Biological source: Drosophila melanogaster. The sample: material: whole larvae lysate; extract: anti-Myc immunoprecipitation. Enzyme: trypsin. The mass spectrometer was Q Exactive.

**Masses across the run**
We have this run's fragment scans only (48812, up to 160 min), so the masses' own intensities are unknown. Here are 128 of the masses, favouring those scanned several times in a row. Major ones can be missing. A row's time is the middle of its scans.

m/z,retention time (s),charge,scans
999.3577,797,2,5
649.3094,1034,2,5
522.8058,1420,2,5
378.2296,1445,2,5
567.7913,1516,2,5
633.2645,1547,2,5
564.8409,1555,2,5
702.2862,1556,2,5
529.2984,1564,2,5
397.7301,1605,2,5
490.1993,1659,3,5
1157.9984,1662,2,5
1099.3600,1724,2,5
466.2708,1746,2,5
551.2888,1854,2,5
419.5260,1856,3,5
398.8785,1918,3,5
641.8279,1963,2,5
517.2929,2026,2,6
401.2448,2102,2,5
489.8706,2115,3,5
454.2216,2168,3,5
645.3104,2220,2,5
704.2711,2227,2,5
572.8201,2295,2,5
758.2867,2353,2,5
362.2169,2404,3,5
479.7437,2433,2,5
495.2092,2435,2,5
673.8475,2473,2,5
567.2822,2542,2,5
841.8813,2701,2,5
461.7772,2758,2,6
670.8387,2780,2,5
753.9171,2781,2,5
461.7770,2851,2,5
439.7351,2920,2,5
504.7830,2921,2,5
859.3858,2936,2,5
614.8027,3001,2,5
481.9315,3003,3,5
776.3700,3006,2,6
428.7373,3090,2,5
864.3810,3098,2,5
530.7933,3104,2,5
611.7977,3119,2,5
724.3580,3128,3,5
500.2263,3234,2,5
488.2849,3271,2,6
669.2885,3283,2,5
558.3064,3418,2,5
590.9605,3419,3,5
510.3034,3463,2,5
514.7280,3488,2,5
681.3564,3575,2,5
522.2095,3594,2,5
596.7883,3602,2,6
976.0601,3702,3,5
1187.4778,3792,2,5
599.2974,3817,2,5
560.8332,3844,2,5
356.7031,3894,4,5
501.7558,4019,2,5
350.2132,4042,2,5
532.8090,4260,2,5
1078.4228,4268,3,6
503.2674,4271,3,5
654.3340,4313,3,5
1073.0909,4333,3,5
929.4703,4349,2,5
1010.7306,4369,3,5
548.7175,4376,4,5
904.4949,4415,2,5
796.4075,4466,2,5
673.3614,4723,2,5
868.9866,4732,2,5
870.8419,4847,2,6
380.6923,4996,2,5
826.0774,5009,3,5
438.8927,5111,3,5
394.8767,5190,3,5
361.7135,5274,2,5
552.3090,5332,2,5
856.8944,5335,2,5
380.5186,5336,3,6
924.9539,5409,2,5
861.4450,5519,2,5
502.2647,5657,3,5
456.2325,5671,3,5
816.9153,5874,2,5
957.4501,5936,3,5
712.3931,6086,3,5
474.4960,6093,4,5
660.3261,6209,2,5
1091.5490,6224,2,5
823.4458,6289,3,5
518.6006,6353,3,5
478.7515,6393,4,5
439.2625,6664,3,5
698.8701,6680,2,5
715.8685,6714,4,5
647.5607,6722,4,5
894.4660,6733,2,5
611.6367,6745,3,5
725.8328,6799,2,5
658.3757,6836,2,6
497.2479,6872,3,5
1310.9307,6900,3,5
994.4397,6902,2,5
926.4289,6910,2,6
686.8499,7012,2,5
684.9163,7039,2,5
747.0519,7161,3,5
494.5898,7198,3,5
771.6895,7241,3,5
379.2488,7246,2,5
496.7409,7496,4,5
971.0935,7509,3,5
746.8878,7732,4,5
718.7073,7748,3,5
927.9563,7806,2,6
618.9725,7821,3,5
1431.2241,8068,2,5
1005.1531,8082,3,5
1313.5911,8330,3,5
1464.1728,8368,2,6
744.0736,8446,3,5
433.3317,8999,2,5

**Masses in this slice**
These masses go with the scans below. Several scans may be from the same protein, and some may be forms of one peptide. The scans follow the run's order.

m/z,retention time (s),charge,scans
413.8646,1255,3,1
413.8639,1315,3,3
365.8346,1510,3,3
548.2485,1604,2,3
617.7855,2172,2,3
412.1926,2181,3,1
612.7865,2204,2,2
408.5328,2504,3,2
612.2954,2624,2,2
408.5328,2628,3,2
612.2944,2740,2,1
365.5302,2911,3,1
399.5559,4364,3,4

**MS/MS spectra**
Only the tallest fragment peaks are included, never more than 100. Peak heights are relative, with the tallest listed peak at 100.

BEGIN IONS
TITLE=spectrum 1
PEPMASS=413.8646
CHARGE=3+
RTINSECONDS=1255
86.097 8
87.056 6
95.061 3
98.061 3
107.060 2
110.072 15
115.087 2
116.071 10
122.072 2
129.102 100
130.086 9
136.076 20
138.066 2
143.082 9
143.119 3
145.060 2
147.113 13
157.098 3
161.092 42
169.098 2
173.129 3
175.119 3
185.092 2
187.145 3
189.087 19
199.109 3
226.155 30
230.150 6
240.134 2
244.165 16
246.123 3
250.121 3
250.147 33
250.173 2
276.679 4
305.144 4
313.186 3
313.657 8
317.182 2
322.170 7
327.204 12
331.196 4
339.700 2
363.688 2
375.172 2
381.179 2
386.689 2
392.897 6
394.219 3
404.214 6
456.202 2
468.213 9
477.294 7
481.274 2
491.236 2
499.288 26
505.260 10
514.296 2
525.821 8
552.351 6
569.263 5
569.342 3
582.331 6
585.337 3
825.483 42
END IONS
Top candidate: KQHNYTSSM(ox)K
Est. probability: 90%
Marked peaks: 147.11 is y1 | 381.18 is y3 | 468.21 is y4 | 569.26 is y5 | 394.22 is b3 | 386.69 is b6++ | 129.10 is y1-H2O | 130.09 is y1-NH3 | 230.15 is y2-CH4SO | 317.18 is y3-CH4SO | 404.21 is y4-CH4SO | 505.26 is y5-CH4SO | 240.13 is b2-NH3 | 491.24 is b4-NH3 | 246.12 is b4-NH3++ | 87.06 is immonium N | 110.07 is immonium H | 136.08 is immonium Y

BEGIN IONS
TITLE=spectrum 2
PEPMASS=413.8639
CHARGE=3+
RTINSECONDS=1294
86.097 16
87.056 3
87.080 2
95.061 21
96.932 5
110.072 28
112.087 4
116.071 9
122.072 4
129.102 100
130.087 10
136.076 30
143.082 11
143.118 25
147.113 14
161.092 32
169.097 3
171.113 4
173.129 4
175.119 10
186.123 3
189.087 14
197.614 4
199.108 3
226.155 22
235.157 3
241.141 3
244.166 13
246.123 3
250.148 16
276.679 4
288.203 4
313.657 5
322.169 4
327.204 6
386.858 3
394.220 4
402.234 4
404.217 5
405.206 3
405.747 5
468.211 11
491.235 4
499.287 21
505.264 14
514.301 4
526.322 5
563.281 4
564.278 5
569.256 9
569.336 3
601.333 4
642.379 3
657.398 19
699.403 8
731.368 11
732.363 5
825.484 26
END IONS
Same precursor as scan 1. Shared peaks include that scan's b3, y1, y4 and y5.
Top candidate: KQHNYTSSM(ox)K
Est. probability: 90%
Marked peaks: 147.11 is y1 | 468.21 is y4 | 569.26 is y5 | 394.22 is b3 | 197.61 is b3++ | 129.10 is y1-H2O | 130.09 is y1-NH3 | 404.22 is y4-CH4SO | 505.26 is y5-CH4SO | 491.24 is b4-NH3 | 246.12 is b4-NH3++ | 87.06 is immonium N | 110.07 is immonium H | 136.08 is immonium Y

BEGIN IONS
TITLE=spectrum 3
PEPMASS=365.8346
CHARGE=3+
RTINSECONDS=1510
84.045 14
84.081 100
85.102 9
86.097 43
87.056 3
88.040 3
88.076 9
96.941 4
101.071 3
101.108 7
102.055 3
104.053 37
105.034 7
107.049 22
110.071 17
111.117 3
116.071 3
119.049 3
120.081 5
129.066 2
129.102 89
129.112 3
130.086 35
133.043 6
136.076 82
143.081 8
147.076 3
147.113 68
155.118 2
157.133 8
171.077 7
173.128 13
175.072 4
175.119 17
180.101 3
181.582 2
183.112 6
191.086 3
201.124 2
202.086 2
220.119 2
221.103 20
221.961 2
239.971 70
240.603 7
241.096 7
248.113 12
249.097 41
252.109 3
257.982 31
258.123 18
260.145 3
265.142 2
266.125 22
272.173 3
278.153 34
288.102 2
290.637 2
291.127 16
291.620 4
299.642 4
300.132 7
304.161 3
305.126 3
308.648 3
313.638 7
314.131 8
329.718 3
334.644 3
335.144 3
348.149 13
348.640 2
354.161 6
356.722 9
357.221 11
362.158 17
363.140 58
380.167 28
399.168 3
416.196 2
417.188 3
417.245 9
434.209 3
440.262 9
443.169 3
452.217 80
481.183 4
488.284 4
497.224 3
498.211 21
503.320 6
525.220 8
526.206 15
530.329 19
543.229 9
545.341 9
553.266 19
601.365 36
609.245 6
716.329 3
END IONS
Top candidate: QHNYTSSMK
Est. probability: 99%
Marked peaks: 147.11 is y1 | 278.15 is y2 | 452.22 is y4 | 553.27 is y5 | 716.33 is y6 | 266.13 is b2 | 380.17 is b3 | 543.23 is b4 | 129.10 is y1-H2O | 130.09 is y1-NH3 | 260.15 is y2-H2O | 434.21 is y4-H2O | 248.11 is b2-H2O | 249.10 is b2-NH3 | 362.16 is b3-H2O | 363.14 is b3-NH3 | 181.58 is b3-H2O++ | 525.22 is b4-H2O | 526.21 is b4-NH3 | 313.64 is b5-H2O++ | 314.13 is b5-NH3++ | 101.07 is a1 | 147.08 is int SS-CO | 175.07 is int SS | 252.11 is int HN | 84.05 is immonium Q-NH3 | 84.08 is immonium K-NH3 | 87.06 is immonium N | 101.11 is immonium K | 104.05 is immonium M | 110.07 is immonium H | 136.08 is immonium Y

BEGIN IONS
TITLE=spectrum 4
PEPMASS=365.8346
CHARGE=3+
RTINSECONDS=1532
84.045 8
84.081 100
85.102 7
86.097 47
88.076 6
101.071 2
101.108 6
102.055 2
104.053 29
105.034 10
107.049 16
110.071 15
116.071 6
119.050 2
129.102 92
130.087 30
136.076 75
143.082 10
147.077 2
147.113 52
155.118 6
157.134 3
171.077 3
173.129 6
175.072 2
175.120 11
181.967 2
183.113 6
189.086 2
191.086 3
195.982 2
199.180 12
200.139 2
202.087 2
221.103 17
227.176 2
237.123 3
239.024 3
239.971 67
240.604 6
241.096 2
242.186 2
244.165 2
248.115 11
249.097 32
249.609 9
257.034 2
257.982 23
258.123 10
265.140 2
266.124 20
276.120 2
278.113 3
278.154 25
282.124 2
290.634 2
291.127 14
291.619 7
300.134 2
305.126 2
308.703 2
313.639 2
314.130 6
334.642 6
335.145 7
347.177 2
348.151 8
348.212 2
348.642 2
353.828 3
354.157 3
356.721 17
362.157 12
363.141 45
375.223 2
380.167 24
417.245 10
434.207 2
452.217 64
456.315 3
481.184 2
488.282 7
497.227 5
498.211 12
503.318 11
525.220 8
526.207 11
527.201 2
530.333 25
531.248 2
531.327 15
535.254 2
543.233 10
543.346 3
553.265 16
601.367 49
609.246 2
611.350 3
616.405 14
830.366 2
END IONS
Same precursor as scan 3 and at about the same time. The peaks in common include that scan's b2, b3, b4, y1, y2, y4 and y5.
Top candidate: QHNYTSSMK
Est. probability: 99%
Marked peaks: 147.11 is y1 | 278.15 is y2 | 452.22 is y4 | 553.27 is y5 | 830.37 is y7 | 266.12 is b2 | 380.17 is b3 | 543.23 is b4 | 129.10 is y1-H2O | 130.09 is y1-NH3 | 347.18 is y3-H2O | 434.21 is y4-H2O | 535.25 is y5-H2O | 248.12 is b2-H2O | 249.10 is b2-NH3 | 362.16 is b3-H2O | 363.14 is b3-NH3 | 525.22 is b4-H2O | 526.21 is b4-NH3 | 313.64 is b5-H2O++ | 314.13 is b5-NH3++ | 101.07 is a1 | 276.12 is int TSS | 84.05 is immonium Q-NH3 | 84.08 is immonium K-NH3 | 101.11 is immonium K | 104.05 is immonium M | 110.07 is immonium H | 136.08 is immonium Y

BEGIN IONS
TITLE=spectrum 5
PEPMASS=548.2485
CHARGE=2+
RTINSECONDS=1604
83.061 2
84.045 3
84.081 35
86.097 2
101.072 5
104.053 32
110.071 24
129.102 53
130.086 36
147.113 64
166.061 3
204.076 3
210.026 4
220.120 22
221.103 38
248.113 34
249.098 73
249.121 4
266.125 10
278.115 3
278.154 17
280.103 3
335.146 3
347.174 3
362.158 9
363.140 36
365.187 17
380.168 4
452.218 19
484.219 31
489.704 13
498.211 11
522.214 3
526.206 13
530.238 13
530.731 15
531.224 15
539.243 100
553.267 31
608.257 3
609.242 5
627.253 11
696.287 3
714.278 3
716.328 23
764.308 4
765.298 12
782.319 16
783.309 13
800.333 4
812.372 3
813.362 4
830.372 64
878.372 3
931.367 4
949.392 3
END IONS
The same neutral mass as scan 3, in a different charge state, but 2 min later. The peaks in common include scan 3's b2, b3, y1, y2, y4, y5 and y6.
Top candidate: QHNYTSSMK
Est. probability: 99%
Marked peaks: 147.11 is y1 | 278.15 is y2 | 365.19 is y3 | 452.22 is y4 | 553.27 is y5 | 716.33 is y6 | 830.37 is y7 | 484.22 is y8++ | 266.13 is b2 | 380.17 is b3 | 949.39 is b8 | 129.10 is y1-H2O | 130.09 is y1-NH3 | 347.17 is y3-H2O | 248.11 is b2-H2O | 249.10 is b2-NH3 | 362.16 is b3-H2O | 363.14 is b3-NH3 | 526.21 is b4-NH3 | 627.25 is b5-NH3 | 800.33 is b7-H2O | 931.37 is b8-H2O | 101.07 is a1 | 539.24 is precursor-H2O++ | 278.12 is int NY | 84.05 is immonium Q-NH3 | 84.08 is immonium K-NH3 | 104.05 is immonium M | 110.07 is immonium H

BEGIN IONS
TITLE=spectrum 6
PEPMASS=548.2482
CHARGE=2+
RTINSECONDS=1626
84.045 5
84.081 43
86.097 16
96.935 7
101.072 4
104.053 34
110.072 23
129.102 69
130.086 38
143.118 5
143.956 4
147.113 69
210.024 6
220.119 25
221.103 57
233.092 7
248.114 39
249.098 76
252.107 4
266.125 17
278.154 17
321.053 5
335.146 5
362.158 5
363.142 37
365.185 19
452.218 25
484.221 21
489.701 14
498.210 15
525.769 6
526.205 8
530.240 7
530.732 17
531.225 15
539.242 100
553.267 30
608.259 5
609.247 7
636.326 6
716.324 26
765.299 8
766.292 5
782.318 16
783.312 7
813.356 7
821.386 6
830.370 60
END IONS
The same neutral mass as scan 3, in a different charge state, but 2 min later. The peaks in common include that scan's b2, y1, y2, y4, y5 and y6.
Top candidate: QHNYTSSMK
Est. probability: 99%
Marked peaks: 147.11 is y1 | 278.15 is y2 | 365.19 is y3 | 452.22 is y4 | 553.27 is y5 | 716.32 is y6 | 830.37 is y7 | 484.22 is y8++ | 266.13 is b2 | 129.10 is y1-H2O | 130.09 is y1-NH3 | 813.36 is y7-NH3 | 248.11 is b2-H2O | 249.10 is b2-NH3 | 362.16 is b3-H2O | 363.14 is b3-NH3 | 526.21 is b4-NH3 | 101.07 is a1 | 539.24 is precursor-H2O++ | 252.11 is int HN | 84.05 is immonium Q-NH3 | 84.08 is immonium K-NH3 | 104.05 is immonium M | 110.07 is immonium H

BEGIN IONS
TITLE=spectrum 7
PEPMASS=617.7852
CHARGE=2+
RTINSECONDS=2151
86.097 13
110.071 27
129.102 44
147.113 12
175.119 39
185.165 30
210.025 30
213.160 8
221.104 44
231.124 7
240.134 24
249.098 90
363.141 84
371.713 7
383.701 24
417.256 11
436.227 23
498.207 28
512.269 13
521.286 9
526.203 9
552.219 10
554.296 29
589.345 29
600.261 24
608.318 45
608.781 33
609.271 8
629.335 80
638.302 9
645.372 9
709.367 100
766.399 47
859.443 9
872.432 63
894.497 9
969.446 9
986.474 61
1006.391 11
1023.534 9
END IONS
Top candidate: (pyro)-QHNYTSSMKR
Est. probability: 99%
Marked peaks: 175.12 is y1 | 521.29 is y4 | 608.32 is y5 | 709.37 is y6 | 872.43 is y7 | 986.47 is y8 | 249.10 is b2 | 363.14 is b3 | 526.20 is b4 | 969.45 is y8-NH3 | 221.10 is a2 | 498.21 is a4 | 608.78 is precursor-H2O++ | 609.27 is precursor-NH3++ | 110.07 is immonium H
Apparently also in the isolation window: LVEKHPDGGRK, charge 2, m/z 618.35; its peaks: 147.11 is y1 | 213.16 is b2 | 417.26 is y4 | 629.34 is y6 | 766.40 is y7 | 1023.53 is y9

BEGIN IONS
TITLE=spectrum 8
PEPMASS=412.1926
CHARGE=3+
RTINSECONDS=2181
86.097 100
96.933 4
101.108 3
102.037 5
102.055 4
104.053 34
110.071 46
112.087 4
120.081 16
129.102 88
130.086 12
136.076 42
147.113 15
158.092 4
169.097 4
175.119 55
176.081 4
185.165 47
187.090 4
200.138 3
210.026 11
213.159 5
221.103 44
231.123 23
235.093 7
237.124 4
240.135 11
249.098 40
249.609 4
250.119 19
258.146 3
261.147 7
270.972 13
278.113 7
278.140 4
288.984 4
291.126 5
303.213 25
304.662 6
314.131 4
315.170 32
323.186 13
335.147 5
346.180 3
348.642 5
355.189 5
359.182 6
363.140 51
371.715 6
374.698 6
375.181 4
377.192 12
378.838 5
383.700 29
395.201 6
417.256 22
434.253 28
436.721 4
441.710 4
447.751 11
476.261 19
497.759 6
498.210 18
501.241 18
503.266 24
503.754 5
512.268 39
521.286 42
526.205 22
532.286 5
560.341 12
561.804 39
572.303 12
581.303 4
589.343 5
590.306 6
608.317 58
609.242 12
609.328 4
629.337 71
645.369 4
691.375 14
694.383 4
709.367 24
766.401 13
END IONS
Same neutral mass as scan 7, at another charge. Recurring here: that scan's b2, b3, b4, y1, y4, y5 and y6.
Top candidate: (pyro)-QHNYTSSMKR
Est. probability: 99%
Marked peaks: 175.12 is y1 | 303.21 is y2 | 434.25 is y3 | 521.29 is y4 | 261.15 is y4++ | 608.32 is y5 | 304.66 is y5++ | 709.37 is y6 | 355.19 is y6++ | 436.72 is y7++ | 375.18 is y9+++ | 249.10 is b2 | 363.14 is b3 | 526.21 is b4 | 314.13 is b5++ | 158.09 is y1-NH3 | 590.31 is y5-H2O | 346.18 is y6-H2O++ | 609.24 is b5-H2O | 348.64 is b6-H2O++ | 221.10 is a2 | 335.15 is a3 | 498.21 is a4 | 250.12 is int NY-CO | 278.11 is int NY | 101.11 is immonium K | 104.05 is immonium M | 110.07 is immonium H | 112.09 is immonium R-NH3 | 136.08 is immonium Y
Apparently also in the isolation window: LVEKHPDGGRK, charge 3, m/z 412.57; its peaks: 147.11 is y1 | 213.16 is b2 | 417.26 is y4 | 532.29 is y5 | 629.34 is y6 | 766.40 is y7

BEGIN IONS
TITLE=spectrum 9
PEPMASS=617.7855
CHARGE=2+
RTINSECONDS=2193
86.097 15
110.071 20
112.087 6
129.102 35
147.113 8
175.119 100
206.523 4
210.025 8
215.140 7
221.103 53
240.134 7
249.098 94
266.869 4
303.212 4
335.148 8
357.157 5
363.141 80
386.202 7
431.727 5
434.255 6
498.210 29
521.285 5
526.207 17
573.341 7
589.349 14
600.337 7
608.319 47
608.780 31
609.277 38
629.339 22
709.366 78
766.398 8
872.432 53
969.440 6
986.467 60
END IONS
Same neutral mass as scan 8, at another charge and at about the same time. Shared peaks include that scan's b3, b4, y1, y2, y3, y4, y5 and y6.
Top candidate: (pyro)-QHNYTSSMKR
Est. probability: 99%
Marked peaks: 175.12 is y1 | 303.21 is y2 | 434.26 is y3 | 521.29 is y4 | 608.32 is y5 | 709.37 is y6 | 872.43 is y7 | 986.47 is y8 | 249.10 is b2 | 363.14 is b3 | 526.21 is b4 | 969.44 is y8-NH3 | 221.10 is a2 | 335.15 is a3 | 498.21 is a4 | 608.78 is precursor-H2O++ | 609.28 is precursor-NH3++ | 110.07 is immonium H | 112.09 is immonium R-NH3

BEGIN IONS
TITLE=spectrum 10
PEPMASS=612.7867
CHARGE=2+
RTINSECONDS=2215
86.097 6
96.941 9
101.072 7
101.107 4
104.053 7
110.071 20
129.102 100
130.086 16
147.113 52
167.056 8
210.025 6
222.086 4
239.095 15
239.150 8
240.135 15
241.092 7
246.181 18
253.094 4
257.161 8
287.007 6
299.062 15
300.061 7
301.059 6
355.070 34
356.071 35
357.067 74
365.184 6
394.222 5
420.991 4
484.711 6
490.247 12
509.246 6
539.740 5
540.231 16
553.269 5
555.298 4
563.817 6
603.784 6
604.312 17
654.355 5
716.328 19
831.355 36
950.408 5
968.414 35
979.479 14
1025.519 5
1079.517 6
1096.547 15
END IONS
Compared with scan 5, this peptide measures about 129.08 Da heavier. Recurring here: scan 5's y1, y3, y5 and y6. Shifted by that mass: that scan's b3 to 509.25 (b4 here).
Top candidate: KQHN(deam)YTSSMK
Est. probability: 99%
Marked peaks: 147.11 is y1 | 365.18 is y3 | 553.27 is y5 | 716.33 is y6 | 831.36 is y7 | 968.41 is y8 | 484.71 is y8++ | 257.16 is b2 | 394.22 is b3 | 509.25 is b4 | 539.74 is b9++ | 129.10 is y1-H2O | 130.09 is y1-NH3 | 950.41 is y8-H2O | 540.23 is y9-NH3++ | 239.15 is b2-H2O | 240.14 is b2-NH3 | 101.11 is a1 | 603.78 is precursor-H2O++ | 101.07 is immonium Q | 104.05 is immonium M | 110.07 is immonium H

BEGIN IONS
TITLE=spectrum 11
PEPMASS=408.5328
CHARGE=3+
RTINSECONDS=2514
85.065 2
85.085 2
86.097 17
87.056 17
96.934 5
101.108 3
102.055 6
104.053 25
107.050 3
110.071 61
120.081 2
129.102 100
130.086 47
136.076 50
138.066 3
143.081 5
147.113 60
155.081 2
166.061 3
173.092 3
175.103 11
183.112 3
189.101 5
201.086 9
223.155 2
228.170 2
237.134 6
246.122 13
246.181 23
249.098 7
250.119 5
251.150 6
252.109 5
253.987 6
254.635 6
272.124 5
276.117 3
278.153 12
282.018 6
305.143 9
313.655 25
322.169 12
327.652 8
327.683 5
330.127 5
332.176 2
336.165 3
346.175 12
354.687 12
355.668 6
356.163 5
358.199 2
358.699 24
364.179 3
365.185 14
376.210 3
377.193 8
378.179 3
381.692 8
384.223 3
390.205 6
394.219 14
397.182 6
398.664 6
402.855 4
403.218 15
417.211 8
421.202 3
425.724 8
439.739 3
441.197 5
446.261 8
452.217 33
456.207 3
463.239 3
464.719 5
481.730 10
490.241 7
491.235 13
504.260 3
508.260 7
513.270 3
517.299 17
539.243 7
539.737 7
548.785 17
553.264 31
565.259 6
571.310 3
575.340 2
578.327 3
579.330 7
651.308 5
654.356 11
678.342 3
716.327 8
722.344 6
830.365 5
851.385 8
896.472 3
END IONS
Against scan 10, this peptide measures about 0.98 Da lighter. The peaks in common include that scan's b3, y1, y3, y5 and y6. Shifted by that mass, divided by the ion's charge: scan 10's b4 to 508.26, b9++ to 539.24, y7 to 830.37.
Top candidate: KQHNYTSSMK
Est. probability: 99%
Marked peaks: 147.11 is y1 | 278.15 is y2 | 365.19 is y3 | 452.22 is y4 | 553.26 is y5 | 716.33 is y6 | 830.37 is y7 | 394.22 is b3 | 508.26 is b4 | 254.64 is b4++ | 336.17 is b5++ | 539.24 is b9++ | 129.10 is y1-H2O | 130.09 is y1-NH3 | 539.74 is y9-NH3++ | 120.08 is b2-H2O++ | 376.21 is b3-H2O | 377.19 is b3-NH3 | 189.10 is b3-NH3++ | 491.24 is b4-NH3 | 246.12 is b4-NH3++ | 327.65 is b5-NH3++ | 378.18 is b6-NH3++ | 421.20 is b7-H2O++ | 464.72 is b8-H2O++ | 101.11 is a1 | 402.86 is precursor-NH3+++ | 252.11 is int HN | 276.12 is int TSS | 87.06 is immonium N | 104.05 is immonium M | 110.07 is immonium H | 136.08 is immonium Y
Apparently also in the isolation window: KAEELHAAEVK, charge 3, m/z 408.89; its peaks: 246.18 is y2 | 446.26 is y4 | 517.30 is y5 | 571.31 is b5 | 654.36 is y6

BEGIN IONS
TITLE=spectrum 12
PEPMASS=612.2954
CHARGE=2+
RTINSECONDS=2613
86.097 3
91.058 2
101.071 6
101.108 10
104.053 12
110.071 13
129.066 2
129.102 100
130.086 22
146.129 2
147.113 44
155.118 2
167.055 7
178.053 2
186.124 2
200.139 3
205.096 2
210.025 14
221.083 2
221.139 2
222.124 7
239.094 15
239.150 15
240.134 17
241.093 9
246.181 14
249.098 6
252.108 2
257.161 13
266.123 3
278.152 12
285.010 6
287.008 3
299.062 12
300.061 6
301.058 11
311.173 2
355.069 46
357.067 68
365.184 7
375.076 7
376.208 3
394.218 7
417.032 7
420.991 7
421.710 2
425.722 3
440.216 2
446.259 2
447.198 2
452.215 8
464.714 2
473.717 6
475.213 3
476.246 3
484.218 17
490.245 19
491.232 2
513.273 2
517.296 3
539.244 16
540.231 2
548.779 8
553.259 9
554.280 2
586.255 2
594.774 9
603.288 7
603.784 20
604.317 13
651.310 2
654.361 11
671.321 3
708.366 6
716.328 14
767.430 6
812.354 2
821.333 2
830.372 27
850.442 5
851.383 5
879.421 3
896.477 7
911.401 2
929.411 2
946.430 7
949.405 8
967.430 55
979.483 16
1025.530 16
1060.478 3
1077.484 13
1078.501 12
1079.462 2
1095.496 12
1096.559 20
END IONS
Same neutral mass as scan 11, at another charge, but 2 min later. The peaks in common include that scan's b9++, y1, y2, y3, y4, y5, y6 and y7.
Top candidate: KQHNYTSSMK
Est. probability: 99%
Marked peaks: 147.11 is y1 | 278.15 is y2 | 365.18 is y3 | 452.22 is y4 | 553.26 is y5 | 716.33 is y6 | 830.37 is y7 | 967.43 is y8 | 484.22 is y8++ | 1095.50 is y9 | 257.16 is b2 | 394.22 is b3 | 671.32 is b5 | 946.43 is b8 | 473.72 is b8++ | 1077.48 is b9 | 539.24 is b9++ | 129.10 is y1-H2O | 130.09 is y1-NH3 | 812.35 is y7-H2O | 949.41 is y8-H2O | 475.21 is y8-H2O++ | 239.15 is b2-H2O | 240.13 is b2-NH3 | 376.21 is b3-H2O | 490.25 is b4-H2O | 491.23 is b4-NH3 | 929.41 is b8-NH3 | 464.71 is b8-H2O++ | 101.11 is a1 | 603.29 is precursor-H2O++ | 603.78 is precursor-NH3++ | 252.11 is int HN | 266.12 is int QH | 101.07 is immonium Q | 104.05 is immonium M | 110.07 is immonium H
Apparently also in the isolation window: KAEELHAAEVK, charge 2, m/z 612.83; its peaks: 200.14 is b2 | 246.18 is y2 | 446.26 is y4 | 517.30 is y5 | 708.37 is b6 | 850.44 is b8 | 896.48 is y8 | 979.48 is b9 | 1025.53 is y9 | 1096.56 is y10

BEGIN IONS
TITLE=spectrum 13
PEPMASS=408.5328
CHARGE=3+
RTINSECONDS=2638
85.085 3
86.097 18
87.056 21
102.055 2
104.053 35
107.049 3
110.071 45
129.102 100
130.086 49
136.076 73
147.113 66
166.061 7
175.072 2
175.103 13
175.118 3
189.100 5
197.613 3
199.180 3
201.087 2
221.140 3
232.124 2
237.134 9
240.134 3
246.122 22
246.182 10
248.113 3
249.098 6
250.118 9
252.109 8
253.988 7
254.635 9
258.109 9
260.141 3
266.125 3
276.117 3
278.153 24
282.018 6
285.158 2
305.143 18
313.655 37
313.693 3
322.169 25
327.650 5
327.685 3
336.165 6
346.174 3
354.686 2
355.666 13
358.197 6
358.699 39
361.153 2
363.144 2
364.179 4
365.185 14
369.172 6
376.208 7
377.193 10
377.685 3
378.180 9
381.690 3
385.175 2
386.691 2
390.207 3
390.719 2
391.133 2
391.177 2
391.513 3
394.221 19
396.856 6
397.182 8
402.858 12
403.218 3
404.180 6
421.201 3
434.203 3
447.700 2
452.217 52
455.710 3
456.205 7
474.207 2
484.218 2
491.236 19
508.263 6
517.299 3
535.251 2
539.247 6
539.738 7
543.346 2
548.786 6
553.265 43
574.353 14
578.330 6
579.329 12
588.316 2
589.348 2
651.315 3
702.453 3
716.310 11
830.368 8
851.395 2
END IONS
Same precursor as scan 11, but 2 min later. Recurring here: scan 11's b5++, b9++, y1, y2, y3, y4, y5 and y7.
Top candidate: KQHNYTSSMK
Est. probability: 99%
Marked peaks: 147.11 is y1 | 278.15 is y2 | 365.19 is y3 | 452.22 is y4 | 553.27 is y5 | 830.37 is y7 | 484.22 is y8++ | 394.22 is b3 | 197.61 is b3++ | 508.26 is b4 | 254.64 is b4++ | 336.17 is b5++ | 386.69 is b6++ | 539.25 is b9++ | 129.10 is y1-H2O | 130.09 is y1-NH3 | 260.14 is y2-H2O | 434.20 is y4-H2O | 535.25 is y5-H2O | 539.74 is y9-NH3++ | 240.13 is b2-NH3 | 376.21 is b3-H2O | 377.19 is b3-NH3 | 189.10 is b3-NH3++ | 491.24 is b4-NH3 | 246.12 is b4-NH3++ | 327.65 is b5-NH3++ | 377.69 is b6-H2O++ | 378.18 is b6-NH3++ | 421.20 is b7-H2O++ | 402.86 is precursor-NH3+++ | 175.07 is int SS | 252.11 is int HN | 258.11 is int TSS-H2O | 266.13 is int QH | 276.12 is int TSS | 87.06 is immonium N | 104.05 is immonium M | 110.07 is immonium H | 136.08 is immonium Y

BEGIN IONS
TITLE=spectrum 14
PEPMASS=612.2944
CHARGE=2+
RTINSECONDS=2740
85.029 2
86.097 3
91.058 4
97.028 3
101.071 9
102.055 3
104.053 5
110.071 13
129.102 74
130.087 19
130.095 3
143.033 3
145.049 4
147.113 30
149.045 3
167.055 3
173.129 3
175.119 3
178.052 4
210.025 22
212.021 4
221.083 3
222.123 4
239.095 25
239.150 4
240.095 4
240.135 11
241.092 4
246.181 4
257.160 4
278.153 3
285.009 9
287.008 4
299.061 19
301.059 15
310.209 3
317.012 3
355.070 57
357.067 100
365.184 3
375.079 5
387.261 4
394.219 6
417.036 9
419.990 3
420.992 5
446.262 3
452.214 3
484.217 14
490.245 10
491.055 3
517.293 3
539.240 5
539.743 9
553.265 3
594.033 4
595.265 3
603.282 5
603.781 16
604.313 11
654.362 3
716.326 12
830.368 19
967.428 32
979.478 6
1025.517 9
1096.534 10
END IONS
Same precursor as scan 12, but 2 min later. Recurring here: that scan's y2, y3, y4, y5, y6, y7, y8 and y8++.
Top candidate: KQHNYTSSMK
Est. probability: 99%
Marked peaks: 147.11 is y1 | 278.15 is y2 | 365.18 is y3 | 452.21 is y4 | 553.27 is y5 | 716.33 is y6 | 830.37 is y7 | 967.43 is y8 | 484.22 is y8++ | 257.16 is b2 | 394.22 is b3 | 539.24 is b9++ | 129.10 is y1-H2O | 130.09 is y1-NH3 | 239.15 is b2-H2O | 240.14 is b2-NH3 | 603.78 is precursor-NH3++ | 101.07 is immonium Q | 104.05 is immonium M | 110.07 is immonium H
Apparently also in the isolation window: KAEELHAAEVK, charge 2, m/z 612.83; its peaks: 246.18 is y2 | 446.26 is y4 | 517.29 is y5 | 979.48 is b9 | 1025.52 is y9

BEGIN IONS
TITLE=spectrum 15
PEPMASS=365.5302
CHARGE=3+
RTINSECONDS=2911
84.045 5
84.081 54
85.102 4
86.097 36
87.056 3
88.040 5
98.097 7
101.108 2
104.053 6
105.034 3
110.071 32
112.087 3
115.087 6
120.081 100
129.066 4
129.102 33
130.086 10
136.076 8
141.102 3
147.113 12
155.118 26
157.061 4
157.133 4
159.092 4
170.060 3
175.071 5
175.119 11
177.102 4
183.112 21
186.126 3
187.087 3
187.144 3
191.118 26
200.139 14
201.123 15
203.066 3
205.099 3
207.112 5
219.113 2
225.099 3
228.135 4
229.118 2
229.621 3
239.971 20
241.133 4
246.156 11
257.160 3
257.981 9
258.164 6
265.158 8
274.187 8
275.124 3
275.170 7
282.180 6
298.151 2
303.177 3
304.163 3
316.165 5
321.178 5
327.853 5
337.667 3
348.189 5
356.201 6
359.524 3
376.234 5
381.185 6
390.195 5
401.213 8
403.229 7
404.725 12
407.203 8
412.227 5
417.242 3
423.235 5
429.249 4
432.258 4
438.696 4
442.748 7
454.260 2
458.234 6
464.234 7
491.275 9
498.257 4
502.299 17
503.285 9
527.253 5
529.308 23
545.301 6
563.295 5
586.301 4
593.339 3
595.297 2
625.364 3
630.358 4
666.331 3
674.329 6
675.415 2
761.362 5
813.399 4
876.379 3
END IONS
Top candidate: (+26)-VGVFAHHSSK
Est. probability: 55%
Marked peaks: 147.11 is y1 | 321.18 is y3 | 458.23 is y4 | 229.62 is y4++ | 595.30 is y5 | 298.15 is y5++ | 666.33 is y6 | 813.40 is y7 | 407.20 is y7++ | 183.11 is b2 | 282.18 is b3 | 429.25 is b4 | 129.10 is y1-H2O | 130.09 is y1-NH3 | 98.10 is a1 | 155.12 is a2 | 359.52 is precursor-H2O+++ | 304.16 is int GVF | 84.08 is immonium K-NH3 | 101.11 is immonium K | 110.07 is immonium H | 120.08 is immonium F

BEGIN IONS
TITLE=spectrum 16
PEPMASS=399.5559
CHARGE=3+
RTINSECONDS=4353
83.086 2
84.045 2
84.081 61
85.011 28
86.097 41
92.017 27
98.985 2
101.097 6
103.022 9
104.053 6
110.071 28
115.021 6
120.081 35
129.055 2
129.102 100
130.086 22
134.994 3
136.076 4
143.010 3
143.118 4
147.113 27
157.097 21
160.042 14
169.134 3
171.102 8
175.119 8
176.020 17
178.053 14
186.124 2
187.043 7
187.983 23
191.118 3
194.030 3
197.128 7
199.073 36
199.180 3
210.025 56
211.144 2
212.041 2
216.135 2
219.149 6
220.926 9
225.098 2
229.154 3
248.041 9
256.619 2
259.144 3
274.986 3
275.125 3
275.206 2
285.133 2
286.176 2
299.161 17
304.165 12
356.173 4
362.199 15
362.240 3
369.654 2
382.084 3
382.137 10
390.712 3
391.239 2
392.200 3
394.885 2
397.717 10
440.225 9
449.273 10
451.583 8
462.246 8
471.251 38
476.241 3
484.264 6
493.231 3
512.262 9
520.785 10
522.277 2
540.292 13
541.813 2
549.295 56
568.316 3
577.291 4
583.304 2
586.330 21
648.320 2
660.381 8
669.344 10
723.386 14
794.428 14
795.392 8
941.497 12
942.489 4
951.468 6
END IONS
Top candidate: VGVFAHHSSKK
Est. probability: 99%
Marked peaks: 147.11 is y1 | 275.21 is y2 | 362.24 is y3 | 449.27 is y4 | 586.33 is y5 | 723.39 is y6 | 362.20 is y6++ | 794.43 is y7 | 397.72 is y7++ | 941.50 is y8 | 471.25 is y8++ | 520.79 is y9++ | 549.30 is y10++ | 157.10 is b2 | 130.09 is y1-NH3 | 216.14 is y4-H2O++ | 568.32 is y5-H2O | 462.25 is y8-H2O++ | 540.29 is y10-H2O++ | 129.10 is a2 | 225.10 is int HS | 275.13 is int HH | 304.17 is int GVF | 356.17 is int FAH | 440.23 is int HSSK | 493.23 is int FAHH | 84.08 is immonium K-NH3 | 110.07 is immonium H | 120.08 is immonium F

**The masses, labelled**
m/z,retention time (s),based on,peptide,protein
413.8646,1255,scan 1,KQHNYTSSM(ox)K,smo
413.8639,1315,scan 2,KQHNYTSSM(ox)K,smo
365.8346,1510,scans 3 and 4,QHNYTSSMK,smo
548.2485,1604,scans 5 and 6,QHNYTSSMK,smo
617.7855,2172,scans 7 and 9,(pyro)-QHNYTSSMKR,smo
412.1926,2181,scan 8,(pyro)-QHNYTSSMKR,smo
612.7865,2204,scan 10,KQHN(deam)YTSSMK,smo
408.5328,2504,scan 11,KQHNYTSSMK,smo
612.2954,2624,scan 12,KQHNYTSSMK,smo
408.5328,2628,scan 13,KQHNYTSSMK,smo
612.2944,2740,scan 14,KQHNYTSSMK,smo
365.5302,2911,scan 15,(+26)-VGVFAHHSSK (uncertain),"smo, if the peptide is right"
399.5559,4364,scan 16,VGVFAHHSSKK,smo

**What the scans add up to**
- Scans 1, 2, 3, 4, 5, 6, 7, 8, 9, 10, 11, 12, 13, 14 and 16: 4 peptides of Protein smoothened (smo, P91682). These scans cover residues 763-783 of its 1036 residues. Scan 15 may belong here too.